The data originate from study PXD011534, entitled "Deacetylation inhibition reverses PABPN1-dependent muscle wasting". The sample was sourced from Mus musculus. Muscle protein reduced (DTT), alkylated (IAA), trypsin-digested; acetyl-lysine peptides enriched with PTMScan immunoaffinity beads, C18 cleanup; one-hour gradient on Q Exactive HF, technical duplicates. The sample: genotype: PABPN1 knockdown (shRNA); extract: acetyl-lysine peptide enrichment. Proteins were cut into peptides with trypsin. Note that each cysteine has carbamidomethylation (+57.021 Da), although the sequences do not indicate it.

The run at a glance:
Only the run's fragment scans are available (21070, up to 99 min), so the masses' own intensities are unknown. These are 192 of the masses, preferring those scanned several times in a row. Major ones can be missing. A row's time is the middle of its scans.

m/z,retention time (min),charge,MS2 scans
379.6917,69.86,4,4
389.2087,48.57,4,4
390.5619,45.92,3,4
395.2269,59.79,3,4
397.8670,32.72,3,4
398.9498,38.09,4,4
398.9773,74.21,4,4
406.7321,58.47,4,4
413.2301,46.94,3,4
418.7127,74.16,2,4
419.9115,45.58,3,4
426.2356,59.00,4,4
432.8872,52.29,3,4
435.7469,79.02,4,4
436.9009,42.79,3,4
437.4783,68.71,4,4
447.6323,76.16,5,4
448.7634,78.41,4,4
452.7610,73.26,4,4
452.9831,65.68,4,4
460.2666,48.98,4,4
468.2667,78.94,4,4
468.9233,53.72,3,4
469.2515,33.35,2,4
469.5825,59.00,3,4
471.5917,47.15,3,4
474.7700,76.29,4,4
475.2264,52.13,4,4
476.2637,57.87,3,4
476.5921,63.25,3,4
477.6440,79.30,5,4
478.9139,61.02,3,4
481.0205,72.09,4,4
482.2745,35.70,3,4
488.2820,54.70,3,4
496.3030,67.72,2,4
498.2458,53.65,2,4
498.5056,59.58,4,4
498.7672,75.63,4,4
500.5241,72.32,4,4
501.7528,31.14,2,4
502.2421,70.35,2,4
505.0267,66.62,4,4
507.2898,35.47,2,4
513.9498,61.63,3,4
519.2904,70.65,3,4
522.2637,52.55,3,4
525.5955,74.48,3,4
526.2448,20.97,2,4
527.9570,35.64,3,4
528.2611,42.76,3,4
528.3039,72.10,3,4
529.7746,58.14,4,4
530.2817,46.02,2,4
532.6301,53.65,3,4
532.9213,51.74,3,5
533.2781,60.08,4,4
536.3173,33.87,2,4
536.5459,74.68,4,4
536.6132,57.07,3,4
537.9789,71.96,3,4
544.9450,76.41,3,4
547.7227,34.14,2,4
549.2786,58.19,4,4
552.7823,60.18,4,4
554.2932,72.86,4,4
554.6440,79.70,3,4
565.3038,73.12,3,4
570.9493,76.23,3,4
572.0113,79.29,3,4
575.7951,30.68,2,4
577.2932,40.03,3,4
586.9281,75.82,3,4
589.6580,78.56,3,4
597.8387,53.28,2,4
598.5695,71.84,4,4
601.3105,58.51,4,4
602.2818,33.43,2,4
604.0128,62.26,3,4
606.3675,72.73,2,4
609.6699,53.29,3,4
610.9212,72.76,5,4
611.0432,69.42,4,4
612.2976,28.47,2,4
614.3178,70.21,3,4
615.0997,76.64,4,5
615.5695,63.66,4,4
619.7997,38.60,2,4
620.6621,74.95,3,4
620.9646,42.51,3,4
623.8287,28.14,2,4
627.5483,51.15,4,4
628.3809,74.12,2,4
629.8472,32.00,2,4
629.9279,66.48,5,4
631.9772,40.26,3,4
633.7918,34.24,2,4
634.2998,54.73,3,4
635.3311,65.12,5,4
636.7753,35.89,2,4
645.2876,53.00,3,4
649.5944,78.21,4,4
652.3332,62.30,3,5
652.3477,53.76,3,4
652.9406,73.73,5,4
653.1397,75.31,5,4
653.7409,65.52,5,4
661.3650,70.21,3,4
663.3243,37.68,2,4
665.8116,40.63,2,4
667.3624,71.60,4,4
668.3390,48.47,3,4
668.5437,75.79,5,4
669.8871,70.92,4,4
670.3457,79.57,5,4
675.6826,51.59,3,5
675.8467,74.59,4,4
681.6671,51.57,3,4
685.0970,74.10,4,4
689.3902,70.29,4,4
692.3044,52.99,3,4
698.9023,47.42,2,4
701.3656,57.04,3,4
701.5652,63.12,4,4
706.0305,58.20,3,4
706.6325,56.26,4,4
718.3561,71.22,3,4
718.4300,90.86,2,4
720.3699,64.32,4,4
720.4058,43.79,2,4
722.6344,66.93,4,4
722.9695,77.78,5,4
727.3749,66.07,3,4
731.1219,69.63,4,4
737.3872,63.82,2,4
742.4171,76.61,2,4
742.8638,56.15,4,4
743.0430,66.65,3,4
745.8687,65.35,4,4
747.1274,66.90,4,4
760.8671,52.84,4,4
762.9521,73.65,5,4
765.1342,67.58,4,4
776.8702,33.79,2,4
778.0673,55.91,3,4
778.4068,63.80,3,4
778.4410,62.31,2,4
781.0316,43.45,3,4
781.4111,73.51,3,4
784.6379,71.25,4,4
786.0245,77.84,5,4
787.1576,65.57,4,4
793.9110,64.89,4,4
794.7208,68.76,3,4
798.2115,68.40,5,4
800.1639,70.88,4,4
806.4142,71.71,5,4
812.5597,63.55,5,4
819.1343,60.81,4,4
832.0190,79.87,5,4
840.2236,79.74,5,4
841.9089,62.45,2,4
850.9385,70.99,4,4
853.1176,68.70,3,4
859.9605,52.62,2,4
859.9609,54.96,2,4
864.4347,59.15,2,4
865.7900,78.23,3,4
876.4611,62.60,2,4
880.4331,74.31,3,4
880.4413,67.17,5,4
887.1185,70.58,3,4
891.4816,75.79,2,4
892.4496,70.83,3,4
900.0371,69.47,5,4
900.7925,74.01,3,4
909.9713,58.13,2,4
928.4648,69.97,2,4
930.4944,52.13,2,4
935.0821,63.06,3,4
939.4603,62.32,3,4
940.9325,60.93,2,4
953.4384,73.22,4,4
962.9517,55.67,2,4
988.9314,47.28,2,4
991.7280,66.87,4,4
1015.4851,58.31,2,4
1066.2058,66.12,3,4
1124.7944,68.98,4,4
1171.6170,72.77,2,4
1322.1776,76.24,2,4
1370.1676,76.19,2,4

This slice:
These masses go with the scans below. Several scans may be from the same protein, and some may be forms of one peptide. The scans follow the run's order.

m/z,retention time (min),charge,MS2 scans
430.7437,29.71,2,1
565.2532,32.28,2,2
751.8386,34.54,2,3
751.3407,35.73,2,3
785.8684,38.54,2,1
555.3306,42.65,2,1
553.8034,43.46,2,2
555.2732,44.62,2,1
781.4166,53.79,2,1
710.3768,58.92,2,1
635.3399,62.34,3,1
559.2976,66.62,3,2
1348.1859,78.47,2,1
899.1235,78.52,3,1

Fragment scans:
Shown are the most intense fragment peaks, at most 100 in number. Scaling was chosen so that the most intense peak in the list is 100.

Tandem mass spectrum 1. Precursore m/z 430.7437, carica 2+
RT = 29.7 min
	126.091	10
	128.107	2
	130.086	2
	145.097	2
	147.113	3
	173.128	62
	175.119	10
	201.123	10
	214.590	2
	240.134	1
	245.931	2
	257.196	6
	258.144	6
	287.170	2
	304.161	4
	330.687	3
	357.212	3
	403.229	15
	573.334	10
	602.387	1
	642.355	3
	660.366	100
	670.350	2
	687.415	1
Annotated peaks: y1 +R 175.119 | y2 +E 304.161 | y3 +V 403.229 | y4 +K[+42.0106] 573.334 | y4(2+) 287.170 | y5 +S 660.366 | y5(2+) 330.687 | b2 +SL 201.123 | y5-18 642.355 | a2 173.128 | SK[+42.0106]-18 internal 240.134 | SK[+42.0106] internal 258.144 | SK[+42.0106]V internal 357.212 | K(ac)-17 immonium 126.091
Possible identities: {"SLSK[+42.0106]VER": "99%"}
Source protein: Sarcoplasmic/endoplasmic reticulum calcium ATPase 1 (Atp2a1, Q8R429) (or a close relative)

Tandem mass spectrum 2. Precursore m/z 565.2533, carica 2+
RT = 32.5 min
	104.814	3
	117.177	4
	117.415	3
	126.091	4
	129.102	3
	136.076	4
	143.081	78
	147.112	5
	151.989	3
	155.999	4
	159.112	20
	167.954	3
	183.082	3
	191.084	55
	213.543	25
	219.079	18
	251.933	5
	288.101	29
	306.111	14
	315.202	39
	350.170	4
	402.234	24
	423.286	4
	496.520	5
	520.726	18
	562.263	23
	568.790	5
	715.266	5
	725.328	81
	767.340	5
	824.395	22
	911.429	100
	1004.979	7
Annotated peaks: y1 +K 147.112 | y3 +PA 315.202 | y4 +S 402.234 | y5 +C 562.263 | y6 +Y 725.328 | y7 +V 824.395 | y8 +S 911.429 | b2 +SM 219.079 | b3 +S 306.111 | y1-18 129.102 | b3-18 288.101 | a2 191.084 | SVY internal 350.170 | Y immonium 136.076
Possible identities: {"SMSVYCSPAK": "99%"}
Source protein: Sarcoplasmic/endoplasmic reticulum calcium ATPase 1 (Atp2a1, Q8R429)

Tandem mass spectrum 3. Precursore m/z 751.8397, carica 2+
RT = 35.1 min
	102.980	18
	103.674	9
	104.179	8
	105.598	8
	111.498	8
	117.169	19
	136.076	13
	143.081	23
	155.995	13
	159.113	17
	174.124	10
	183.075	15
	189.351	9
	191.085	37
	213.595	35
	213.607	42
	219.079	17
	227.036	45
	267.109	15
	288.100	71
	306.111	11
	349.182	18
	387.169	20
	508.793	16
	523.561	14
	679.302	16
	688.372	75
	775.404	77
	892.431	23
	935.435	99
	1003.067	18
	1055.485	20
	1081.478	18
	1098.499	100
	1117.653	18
Against scan 2, this peptide measures about 373.17 Da heavier. The peaks in common include that scan's b2 and b3. Shifted by that mass: scan 2's y3 to 688.372 (y6 here), y4 to 775.404 (y7 here), y5 to 935.435 (y8 here), y6 to 1098.499 (y9 here).
Annotated peaks: y3 +SSR 349.182 | y6 +PAK[+43.0058] 688.372 | y7 +S 775.404 | y8 +C 935.435 | y9 +Y 1098.499 | b2 +SM 219.079 | b3 +S 306.111 | y9-17 1081.478 | b3-18 288.100 | b4-18 387.169 | a2 191.085 | Y immonium 136.076
Possible identities: {"SMSVYCSPAK[+43.0058]SSR": "90%"}
Source protein: Sarcoplasmic/endoplasmic reticulum calcium ATPase 1 (Atp2a1, Q8R429)

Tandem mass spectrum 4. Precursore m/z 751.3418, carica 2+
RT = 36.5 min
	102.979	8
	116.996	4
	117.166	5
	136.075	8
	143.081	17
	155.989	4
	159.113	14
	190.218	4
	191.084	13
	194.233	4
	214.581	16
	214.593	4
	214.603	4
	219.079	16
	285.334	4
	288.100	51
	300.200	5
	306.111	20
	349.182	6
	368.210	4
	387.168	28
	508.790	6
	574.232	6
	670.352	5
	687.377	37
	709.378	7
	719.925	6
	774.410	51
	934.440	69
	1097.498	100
Relative to scan 3, this peptide measures about 1.00 Da lighter. The peaks in common include scan 3's b2, b3 and y3. Shifted by that mass: that scan's y6 to 687.377, y7 to 774.410, y8 to 934.440, y9 to 1097.498.
Annotated peaks: y3 +SSR 349.182 | y6 +PAK[+42.0106] 687.377 | y7 +S 774.410 | y8 +C 934.440 | y9 +Y 1097.498 | b2 +SM 219.079 | b3 +S 306.111 | y6-17 670.352 | b3-18 288.100 | b4-18 387.168 | a2 191.084 | Y immonium 136.075
Possible identities: {"SMSVYCSPAK[+42.0106]SSR": "99%"}
Source protein: Sarcoplasmic/endoplasmic reticulum calcium ATPase 1 (Atp2a1, Q8R429)

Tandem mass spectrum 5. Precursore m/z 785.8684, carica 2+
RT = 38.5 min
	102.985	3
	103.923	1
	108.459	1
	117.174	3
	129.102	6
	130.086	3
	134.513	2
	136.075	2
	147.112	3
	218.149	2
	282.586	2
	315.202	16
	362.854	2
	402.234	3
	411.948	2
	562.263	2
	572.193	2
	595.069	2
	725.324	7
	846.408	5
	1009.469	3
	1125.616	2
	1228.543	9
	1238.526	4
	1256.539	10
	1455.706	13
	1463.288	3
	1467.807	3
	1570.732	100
Against scan 2, this peptide measures about 441.23 Da heavier. The peaks in common include scan 2's y1, y3, y4, y5 and y6.
Annotated peaks: y1 +K 147.112 | y2 +A 218.149 | y3 +P 315.202 | y4 +S 402.234 | y5 +C 562.263 | y6 +Y 725.324 | y12 1455.706 | b7 846.408 | b8 +Y 1009.469 | b10 +CS 1256.539 | y1-18 129.102 | y1-17 130.086 | b10-18 1238.526 | a10 1228.543 | precursor 1570.732 | Y immonium 136.075
Possible identities: {"DRK[+42.0106]SMSVYCSPAK": "98%"}
Source protein: Sarcoplasmic/endoplasmic reticulum calcium ATPase 1 (Atp2a1, Q8R429)

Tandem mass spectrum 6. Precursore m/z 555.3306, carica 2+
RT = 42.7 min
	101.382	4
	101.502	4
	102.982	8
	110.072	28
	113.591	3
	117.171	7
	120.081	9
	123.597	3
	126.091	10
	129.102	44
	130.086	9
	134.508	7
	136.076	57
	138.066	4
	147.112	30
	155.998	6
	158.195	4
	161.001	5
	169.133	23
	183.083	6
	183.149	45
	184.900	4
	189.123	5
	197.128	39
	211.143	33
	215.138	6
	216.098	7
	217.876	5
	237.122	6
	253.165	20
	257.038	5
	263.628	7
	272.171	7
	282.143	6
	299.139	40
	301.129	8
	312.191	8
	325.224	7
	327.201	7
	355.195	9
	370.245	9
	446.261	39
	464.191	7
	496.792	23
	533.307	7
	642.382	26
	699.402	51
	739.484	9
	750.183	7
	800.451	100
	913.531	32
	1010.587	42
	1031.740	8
Annotated peaks: y1 +K 147.112 | y3 +K[+42.0106]E 446.261 | y5 +PV 642.382 | y6 +G 699.402 | y7 +T 800.451 | y8 +L 913.531 | y9 +P 1010.587 | b2 +VP 197.128 | y1-18 129.102 | y1-17 130.086 | y9-18(2+) 496.792 | a2 169.133 | PL-28 internal 183.149 | PL internal 211.143 | LT internal 215.138 | PLT internal 312.191 | TGPV internal 355.195 | K(ac)-17 immonium 126.091
Possible identities: {"VPLTGPVK[+42.0106]EK": "98%"}
Source protein: Sarcoplasmic/endoplasmic reticulum calcium ATPase 1 (Atp2a1, Q8R429)

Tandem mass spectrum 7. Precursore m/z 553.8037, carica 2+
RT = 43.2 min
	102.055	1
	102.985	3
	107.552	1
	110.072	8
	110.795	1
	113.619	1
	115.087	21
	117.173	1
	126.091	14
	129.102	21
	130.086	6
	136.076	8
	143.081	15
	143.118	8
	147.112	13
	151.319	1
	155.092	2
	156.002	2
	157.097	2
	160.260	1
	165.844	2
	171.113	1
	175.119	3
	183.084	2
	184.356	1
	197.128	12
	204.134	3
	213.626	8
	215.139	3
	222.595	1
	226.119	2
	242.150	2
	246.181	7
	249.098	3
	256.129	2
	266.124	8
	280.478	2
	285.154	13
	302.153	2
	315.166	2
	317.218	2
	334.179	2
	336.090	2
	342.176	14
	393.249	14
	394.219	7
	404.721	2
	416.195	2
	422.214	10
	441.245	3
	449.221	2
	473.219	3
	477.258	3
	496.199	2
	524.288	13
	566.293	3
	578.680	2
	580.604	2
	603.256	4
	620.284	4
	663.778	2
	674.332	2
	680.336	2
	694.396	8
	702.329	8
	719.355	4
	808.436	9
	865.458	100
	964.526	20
Annotated peaks: y1 +K 147.112 | y2 +V 246.181 | y3 +F 393.249 | y4 +M 524.288 | y5 +K[+42.0106] 694.396 | y6 +N 808.436 | y6(2+) 404.721 | y7 +G 865.458 | y8 +V 964.526 | b2 +AA 143.081 | b3 +V 242.150 | y1-18 129.102 | y1-17 130.086 | b6-17 566.293 | b8-18(2+) 422.214 | a2 115.087 | VG internal 157.097 | AV internal 171.113 | NK[+42.0106] internal 285.154 | K[+42.0106]M internal 302.153 | GNK[+42.0106] internal 342.176 | NK[+42.0106]M internal 416.195 | VGNK[+42.0106] internal 441.245 | K[+42.0106]MF internal 449.221 | GNK[+42.0106]M internal 473.219 | K(ac)-17 immonium 126.091 | K(ac) immonium 143.118
Possible identities: {"AAVGNK[+42.0106]MFVK": "99%"}
Source protein: Sarcoplasmic/endoplasmic reticulum calcium ATPase 1 (Atp2a1, Q8R429)

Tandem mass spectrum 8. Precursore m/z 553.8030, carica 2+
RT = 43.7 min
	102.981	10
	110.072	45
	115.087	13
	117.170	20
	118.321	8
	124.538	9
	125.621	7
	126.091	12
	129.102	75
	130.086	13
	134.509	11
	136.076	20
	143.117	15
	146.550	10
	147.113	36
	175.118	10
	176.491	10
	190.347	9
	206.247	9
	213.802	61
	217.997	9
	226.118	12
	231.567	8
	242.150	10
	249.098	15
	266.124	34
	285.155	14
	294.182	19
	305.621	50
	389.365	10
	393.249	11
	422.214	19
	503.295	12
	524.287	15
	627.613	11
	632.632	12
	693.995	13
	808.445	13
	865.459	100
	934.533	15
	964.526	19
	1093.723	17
Same precursor as scan 7 and at about the same time. Recurring here: scan 7's b3, y1, y3, y4, y6, y7 and y8.
Annotated peaks: y1 +K 147.113 | y3 +FV 393.249 | y4 +M 524.287 | y6 +NK[+42.0106] 808.445 | y7 +G 865.459 | y8 +V 964.526 | b3 +AAV 242.150 | y1-18 129.102 | y1-17 130.086 | b8-18(2+) 422.214 | a2 115.087 | K(ac)-17 immonium 126.091 | K(ac) immonium 143.117
Possible identities: {"AAVGNK[+42.0106]MFVK": "99%"}
Source protein: Sarcoplasmic/endoplasmic reticulum calcium ATPase 1 (Atp2a1, Q8R429)

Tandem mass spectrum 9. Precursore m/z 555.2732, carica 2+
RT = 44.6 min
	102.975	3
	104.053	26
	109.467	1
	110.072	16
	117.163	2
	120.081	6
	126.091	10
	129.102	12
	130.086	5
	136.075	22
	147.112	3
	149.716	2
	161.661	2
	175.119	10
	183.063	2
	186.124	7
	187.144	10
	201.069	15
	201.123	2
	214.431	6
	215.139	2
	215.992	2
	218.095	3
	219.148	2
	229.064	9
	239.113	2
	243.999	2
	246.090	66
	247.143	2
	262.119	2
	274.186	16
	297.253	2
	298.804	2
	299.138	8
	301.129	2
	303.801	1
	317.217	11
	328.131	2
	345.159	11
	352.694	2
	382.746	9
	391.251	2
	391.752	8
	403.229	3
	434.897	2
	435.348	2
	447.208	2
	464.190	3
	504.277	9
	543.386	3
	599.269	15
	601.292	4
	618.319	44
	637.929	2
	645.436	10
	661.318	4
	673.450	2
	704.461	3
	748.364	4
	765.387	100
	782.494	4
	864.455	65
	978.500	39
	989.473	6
Annotated peaks: y1 +R 175.119 | y2 +V 274.186 | y3 +E 403.229 | y4 +T 504.277 | y5 +N 618.319 | y6 +F 765.387 | y7 +V 864.455 | y8 +N 978.500 | b2 +MN 246.090 | b3 +V 345.159 | y5-17 601.292 | y6-17 748.364 | b2-17 229.064 | b3-17 328.131 | a2 218.095 | VF-28 internal 219.148 | VF internal 247.143 | FN internal 262.119 | M immonium 104.053 | F immonium 120.081
Possible identities: {"MNVFNTEVR": "99%"}
Source protein: Sarcoplasmic/endoplasmic reticulum calcium ATPase 1 (Atp2a1, Q8R429)

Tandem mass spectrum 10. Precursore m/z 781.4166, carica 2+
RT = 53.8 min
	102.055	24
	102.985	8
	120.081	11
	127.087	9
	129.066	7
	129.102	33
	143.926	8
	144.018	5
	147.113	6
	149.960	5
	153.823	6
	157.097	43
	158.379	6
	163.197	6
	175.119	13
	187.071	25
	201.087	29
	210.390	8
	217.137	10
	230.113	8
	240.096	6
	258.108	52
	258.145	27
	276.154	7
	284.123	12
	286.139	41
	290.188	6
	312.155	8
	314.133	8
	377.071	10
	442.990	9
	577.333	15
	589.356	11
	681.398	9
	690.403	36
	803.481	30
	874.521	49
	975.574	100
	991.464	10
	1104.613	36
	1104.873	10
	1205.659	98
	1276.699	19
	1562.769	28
Annotated peaks: y1 +K 147.113 | y2 +E 276.154 | y5 +TLV 589.356 | y6 +T 690.403 | y7 +L 803.481 | y8 +A 874.521 | y9 +T 975.574 | y10 +E 1104.613 | y11 +T 1205.659 | y12 +A 1276.699 | b2 +VG 157.097 | b3 +E 286.139 | a2 129.102 | a3 258.145 | GE internal 187.071 | EA internal 201.087 | GEA-18 internal 240.096 | GEA internal 258.108 | E immonium 102.055
Possible identities: {"VGEATETALTTLVEK": "99%"}
Source protein: Sarcoplasmic/endoplasmic reticulum calcium ATPase 1 (Atp2a1, Q8R429)

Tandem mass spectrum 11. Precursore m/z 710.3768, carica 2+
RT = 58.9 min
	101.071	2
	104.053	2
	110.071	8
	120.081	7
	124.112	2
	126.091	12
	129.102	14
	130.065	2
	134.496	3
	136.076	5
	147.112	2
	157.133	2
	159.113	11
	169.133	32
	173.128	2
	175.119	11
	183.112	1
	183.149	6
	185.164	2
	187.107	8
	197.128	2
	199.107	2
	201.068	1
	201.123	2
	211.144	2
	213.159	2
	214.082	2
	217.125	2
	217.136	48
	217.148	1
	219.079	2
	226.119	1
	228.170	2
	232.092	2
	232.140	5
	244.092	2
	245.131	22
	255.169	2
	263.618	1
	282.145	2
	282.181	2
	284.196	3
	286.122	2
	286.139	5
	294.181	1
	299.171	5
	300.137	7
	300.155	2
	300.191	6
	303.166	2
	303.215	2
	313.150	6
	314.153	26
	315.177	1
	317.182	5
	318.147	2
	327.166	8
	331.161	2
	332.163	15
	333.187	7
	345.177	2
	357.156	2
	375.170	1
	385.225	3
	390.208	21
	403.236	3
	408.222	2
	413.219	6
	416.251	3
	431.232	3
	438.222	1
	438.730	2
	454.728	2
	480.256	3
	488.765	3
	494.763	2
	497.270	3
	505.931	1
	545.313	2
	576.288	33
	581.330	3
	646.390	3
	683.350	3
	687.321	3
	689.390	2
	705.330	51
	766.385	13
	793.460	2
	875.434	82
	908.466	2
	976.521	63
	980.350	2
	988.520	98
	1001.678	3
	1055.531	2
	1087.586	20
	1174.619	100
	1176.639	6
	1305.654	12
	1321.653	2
Annotated peaks: y1 +R 175.119 | y2 +G 232.140 | y3 +T 333.187 | y4 +G 390.208 | y5 +W 576.288 | y6 +E 705.330 | y7 +K[+42.0106] 875.434 | y7(2+) 438.222 | y8 +I 988.520 | y8(2+) 494.763 | y9 +V 1087.586 | y10 +S 1174.619 | y11 +M 1305.654 | b2 +IM 245.131 | b3 +S 332.163 | b4 +V 431.232 | y3-18 315.177 | y6-18 687.321 | b3-18 314.153 | b4-18 413.219 | a2 217.136 | a4 403.236 | SV-28 internal 159.113 | VI-28 internal 185.164 | SV internal 187.107 | MS-18 internal 201.068 | VI internal 213.159 | MS internal 219.079 | K[+42.0106]E-18 internal 282.145 | SVI-18 internal 282.181 | IK[+42.0106] internal 284.196 | MSV-18 internal 300.137 | K[+42.0106]E internal 300.155 | SVI internal 300.191 | MSV internal 318.147 | M immonium 104.053 | K(ac)-17 immonium 126.091
Possible identities: {"IMSVIK[+42.0106]EWGTGR via the M+1 peak": "99%"}
Source protein: Sarcoplasmic/endoplasmic reticulum calcium ATPase 1 (Atp2a1, Q8R429)

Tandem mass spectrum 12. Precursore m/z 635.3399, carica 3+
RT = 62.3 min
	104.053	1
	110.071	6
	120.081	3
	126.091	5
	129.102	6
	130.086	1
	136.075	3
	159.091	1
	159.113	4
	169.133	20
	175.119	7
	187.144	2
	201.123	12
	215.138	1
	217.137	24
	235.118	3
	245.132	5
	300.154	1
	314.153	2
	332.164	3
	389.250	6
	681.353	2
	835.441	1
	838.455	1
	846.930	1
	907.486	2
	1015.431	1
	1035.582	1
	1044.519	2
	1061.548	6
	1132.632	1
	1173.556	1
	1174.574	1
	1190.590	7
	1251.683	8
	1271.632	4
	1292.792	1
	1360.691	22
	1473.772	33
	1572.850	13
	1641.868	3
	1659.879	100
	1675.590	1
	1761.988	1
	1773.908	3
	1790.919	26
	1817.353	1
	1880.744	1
Annotated peaks: y1 +R 175.119 | y3 +TL 389.250 | y9 1061.548 | y10 +E 1190.590 | y11 +K[+42.0106] 1360.691 | y12 +I 1473.772 | y13 +V 1572.850 | y14 +S 1659.879 | y15 +M 1790.919 | b2 +IM 245.132 | b3 +S 332.164 | y9-17 1044.519 | y10-17 1173.556 | y14-18 1641.868 | y15-17 1773.908 | b3-18 314.153 | a2 217.137 | TL-28 internal 187.144 | TL internal 215.138 | K[+42.0106]E internal 300.154 | M immonium 104.053 | K(ac)-17 immonium 126.091 | W immonium 159.091
Possible identities: {"IMSVIK[+42.0106]EWGTGRDTLR": "99%"}
Source protein: Sarcoplasmic/endoplasmic reticulum calcium ATPase 1 (Atp2a1, Q8R429)

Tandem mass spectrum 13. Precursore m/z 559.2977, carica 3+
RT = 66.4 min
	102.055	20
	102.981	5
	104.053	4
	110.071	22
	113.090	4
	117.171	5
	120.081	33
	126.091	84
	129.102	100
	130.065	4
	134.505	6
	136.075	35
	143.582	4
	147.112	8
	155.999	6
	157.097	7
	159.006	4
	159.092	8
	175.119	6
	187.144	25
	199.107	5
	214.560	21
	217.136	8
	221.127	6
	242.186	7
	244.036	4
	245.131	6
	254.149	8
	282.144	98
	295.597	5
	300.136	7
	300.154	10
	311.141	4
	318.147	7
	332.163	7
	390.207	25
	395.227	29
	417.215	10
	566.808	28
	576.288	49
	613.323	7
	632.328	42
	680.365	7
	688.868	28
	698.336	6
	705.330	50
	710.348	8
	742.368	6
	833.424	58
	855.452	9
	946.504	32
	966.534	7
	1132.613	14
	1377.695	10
Annotated peaks: y1 +R 175.119 | y4 +GTG 390.207 | y5 +W 576.288 | y6 +E 705.330 | y7 +K 833.424 | y7(2+) 417.215 | y8 +I 946.504 | y10 +SV 1132.613 | y10(2+) 566.808 | y11(2+) +M 632.328 | y12(2+) +I 688.868 | b2 +EK[+42.0106] 300.154 | b2-18 282.144 | b3-18 395.227 | a1 102.055 | IM-28 internal 217.136 | IK internal 242.186 | IM internal 245.131 | MSV-18 internal 300.136 | MSV internal 318.147 | IMS internal 332.163 | M immonium 104.053 | K(ac)-17 immonium 126.091 | W immonium 159.092
Possible identities: {"EK[+42.0106]IMSVIKEWGTGR": "99%"}
Source protein: Sarcoplasmic/endoplasmic reticulum calcium ATPase 1 (Atp2a1, Q8R429)

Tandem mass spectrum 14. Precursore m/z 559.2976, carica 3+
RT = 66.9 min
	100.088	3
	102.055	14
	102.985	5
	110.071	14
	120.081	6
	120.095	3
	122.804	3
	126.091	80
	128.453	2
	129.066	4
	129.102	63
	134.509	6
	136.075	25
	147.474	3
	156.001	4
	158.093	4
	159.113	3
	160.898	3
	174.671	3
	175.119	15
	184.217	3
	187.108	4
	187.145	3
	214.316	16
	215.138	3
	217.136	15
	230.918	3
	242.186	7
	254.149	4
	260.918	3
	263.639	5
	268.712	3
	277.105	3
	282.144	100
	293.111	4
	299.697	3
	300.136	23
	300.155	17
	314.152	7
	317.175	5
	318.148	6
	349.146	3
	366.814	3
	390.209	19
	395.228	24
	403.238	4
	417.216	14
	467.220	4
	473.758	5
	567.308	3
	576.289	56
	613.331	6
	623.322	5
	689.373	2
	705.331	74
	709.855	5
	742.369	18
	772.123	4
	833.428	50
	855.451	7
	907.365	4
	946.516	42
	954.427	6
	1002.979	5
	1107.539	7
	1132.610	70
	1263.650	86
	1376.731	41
The same precursor as scan 13 and at about the same time. Shared peaks include that scan's y1, y4, y5, y6, y7, y7(2+), y8 and y10.
Annotated peaks: y1 +R 175.119 | y4 +GTG 390.209 | y5 +W 576.289 | y6 +E 705.331 | y7 +K 833.428 | y7(2+) 417.216 | y8 +I 946.516 | y8(2+) 473.758 | y10 +SV 1132.610 | y11 +M 1263.650 | y12 +I 1376.731 | b2 +EK[+42.0106] 300.155 | y1-17 158.093 | y11-18(2+) 623.322 | b2-18 282.144 | b3-18 395.228 | b4-18(2+) 263.639 | a1 102.055 | SV-28 internal 159.113 | SV internal 187.108 | IK internal 242.186 | MSV-18 internal 300.136 | MSV internal 318.148 | K(ac)-17 immonium 126.091
Possible identities: {"EK[+42.0106]IMSVIKEWGTGR": "99%"}
Source protein: Sarcoplasmic/endoplasmic reticulum calcium ATPase 1 (Atp2a1, Q8R429)

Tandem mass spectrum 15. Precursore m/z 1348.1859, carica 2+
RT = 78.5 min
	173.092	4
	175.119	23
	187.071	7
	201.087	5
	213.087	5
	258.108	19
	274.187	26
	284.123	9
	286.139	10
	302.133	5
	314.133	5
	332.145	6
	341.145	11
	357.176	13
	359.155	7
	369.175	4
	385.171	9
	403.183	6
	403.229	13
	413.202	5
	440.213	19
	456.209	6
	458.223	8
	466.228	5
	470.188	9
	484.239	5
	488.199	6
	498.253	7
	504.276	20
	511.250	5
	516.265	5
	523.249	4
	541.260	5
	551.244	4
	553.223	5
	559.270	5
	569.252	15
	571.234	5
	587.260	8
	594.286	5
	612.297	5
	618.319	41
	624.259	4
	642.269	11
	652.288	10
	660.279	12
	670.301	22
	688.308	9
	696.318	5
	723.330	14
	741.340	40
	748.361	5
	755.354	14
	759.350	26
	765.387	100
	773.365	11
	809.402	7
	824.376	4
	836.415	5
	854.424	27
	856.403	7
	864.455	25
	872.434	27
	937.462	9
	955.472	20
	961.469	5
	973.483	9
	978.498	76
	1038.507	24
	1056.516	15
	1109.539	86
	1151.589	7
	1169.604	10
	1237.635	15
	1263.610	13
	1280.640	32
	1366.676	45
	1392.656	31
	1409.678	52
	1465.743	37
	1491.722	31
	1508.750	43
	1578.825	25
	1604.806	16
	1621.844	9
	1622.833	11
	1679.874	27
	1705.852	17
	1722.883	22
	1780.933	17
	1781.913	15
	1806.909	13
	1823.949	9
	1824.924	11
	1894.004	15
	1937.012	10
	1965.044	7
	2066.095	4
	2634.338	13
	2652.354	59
Compared with scan 10, this peptide measures about 1133.54 Da heavier. The peaks in common include that scan's b3. Moved by the same mass: that scan's y1 to 1280.640 (y10 here), y2 to 1409.678 (y11 here), y5 to 1722.883 (y14 here), y7 to 1937.012 (y16 here).
Annotated peaks: y1 +R 175.119 | y2 +V 274.187 | y3 +E 403.229 | y4 +T 504.276 | y5 +N 618.319 | y6 +F 765.387 | y7 +V 864.455 | y8 +N 978.498 | y9 +M 1109.539 | y10 +K[+43.0058] 1280.640 | y11 +E 1409.678 | y12 +V 1508.750 | y13 +L 1621.844 | y14 +T 1722.883 | y16 +LT 1937.012 | b3 +VGE 286.139 | b4 +A 357.176 | b5 +T 458.223 | b6 +E 587.260 | b7 +T 688.308 | b8 +A 759.350 | b9 +L 872.434 | b10 +T 973.483 | y6-17 748.361 | y8-17 961.469 | y10-17 1263.610 | y11-17 1392.656 | y12-17 1491.722 | y13-17 1604.806 | y14-17 1705.852 | y15-17 1806.909 | b5-18 440.213 | b6-18 569.252 | b7-18 670.301 | b8-18 741.340 | b9-18 854.424 | b10-18 955.472 | b11-18 1056.516 | b12-18 1169.604 | a6 559.270 | AT internal 173.092 | GE internal 187.071 | EA internal 201.087 | GEA internal 258.108 | EAT-18 internal 284.123 | EAT internal 302.133 | TET-18 internal 314.133 | TET internal 332.145 | GEAT internal 359.155 | ATET internal 403.183 | y13 iso1 1622.833
Possible identities: {"VGEATETALTTLVEK[+43.0058]MNVFNTEVR": "90%"}
Source protein: Sarcoplasmic/endoplasmic reticulum calcium ATPase 1 (Atp2a1, Q8R429)

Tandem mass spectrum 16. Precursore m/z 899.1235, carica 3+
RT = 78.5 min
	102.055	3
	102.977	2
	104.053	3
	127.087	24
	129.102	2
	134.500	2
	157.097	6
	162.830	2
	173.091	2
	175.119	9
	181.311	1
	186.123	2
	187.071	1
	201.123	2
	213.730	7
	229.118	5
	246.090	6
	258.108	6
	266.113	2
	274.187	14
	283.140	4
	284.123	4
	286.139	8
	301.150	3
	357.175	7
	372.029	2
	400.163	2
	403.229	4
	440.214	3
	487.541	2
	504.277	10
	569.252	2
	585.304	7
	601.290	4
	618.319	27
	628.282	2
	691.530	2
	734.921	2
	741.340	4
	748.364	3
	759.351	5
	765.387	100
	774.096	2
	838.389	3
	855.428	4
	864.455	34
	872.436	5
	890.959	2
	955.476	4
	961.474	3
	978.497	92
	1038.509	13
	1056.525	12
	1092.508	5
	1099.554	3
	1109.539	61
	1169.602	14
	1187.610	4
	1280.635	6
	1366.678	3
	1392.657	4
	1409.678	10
Annotated peaks: y1 +R 175.119 | y2 +V 274.187 | y3 +E 403.229 | y4 +T 504.277 | y5 +N 618.319 | y6 +F 765.387 | y7 +V 864.455 | y8 +N 978.497 | y9 +M 1109.539 | y20(2+) 1169.602 | b2 +VG 157.097 | b3 +E 286.139 | b4 +A 357.175 | b8 759.351 | b9 +L 872.436 | b12 +TTL 1187.610 | y5-17 601.290 | y5-17(2+) 301.150 | y6-17 748.364 | y8-17 961.474 | y9-17 1092.508 | b5-18 440.214 | b6-18 569.252 | b8-18 741.340 | b10-18 955.476 | b11-18 1056.525 | a2 129.102 | AT internal 173.091 | GE internal 187.071 | VE-28 internal 201.123 | VE internal 229.118 | MN internal 246.090 | GEA internal 258.108 | E immonium 102.055 | M immonium 104.053
Possible identities: {"VGEATETALTTLVEK[+42.0106]MNVFNTEVR via the M+1 peak": "99%"}
Source protein: Sarcoplasmic/endoplasmic reticulum calcium ATPase 1 (Atp2a1, Q8R429)

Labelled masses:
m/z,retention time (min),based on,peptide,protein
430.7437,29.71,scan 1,SLSK[+42.0106]VER,Atp2a1 (or a close relative)
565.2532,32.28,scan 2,SMSVYCSPAK,Atp2a1
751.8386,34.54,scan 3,SMSVYCSPAK[+43.0058]SSR,Atp2a1
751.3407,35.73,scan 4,SMSVYCSPAK[+42.0106]SSR,Atp2a1
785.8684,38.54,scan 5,DRK[+42.0106]SMSVYCSPAK,Atp2a1
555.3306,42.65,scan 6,VPLTGPVK[+42.0106]EK,Atp2a1
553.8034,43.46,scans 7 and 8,AAVGNK[+42.0106]MFVK,Atp2a1
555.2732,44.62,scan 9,MNVFNTEVR,Atp2a1
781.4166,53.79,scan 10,VGEATETALTTLVEK,Atp2a1
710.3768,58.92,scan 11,IMSVIK[+42.0106]EWGTGR via the M+1 peak,Atp2a1
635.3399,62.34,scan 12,IMSVIK[+42.0106]EWGTGRDTLR,Atp2a1
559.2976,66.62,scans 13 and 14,EK[+42.0106]IMSVIKEWGTGR,Atp2a1
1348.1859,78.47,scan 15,VGEATETALTTLVEK[+43.0058]MNVFNTEVR,Atp2a1
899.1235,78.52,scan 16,VGEATETALTTLVEK[+42.0106]MNVFNTEVR via the M+1 peak,Atp2a1

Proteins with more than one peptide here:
- Scans 1, 2, 3, 4, 5, 6, 7, 8, 9, 10, 11, 12, 13, 14, 15 and 16: 12 peptides of Sarcoplasmic/endoplasmic reticulum calcium ATPase 1 (Atp2a1, Q8R429). These scans cover residues 437-467, 490-515 and 535-560 of its 994 residues. 1 of the peptides could also come from a close relative.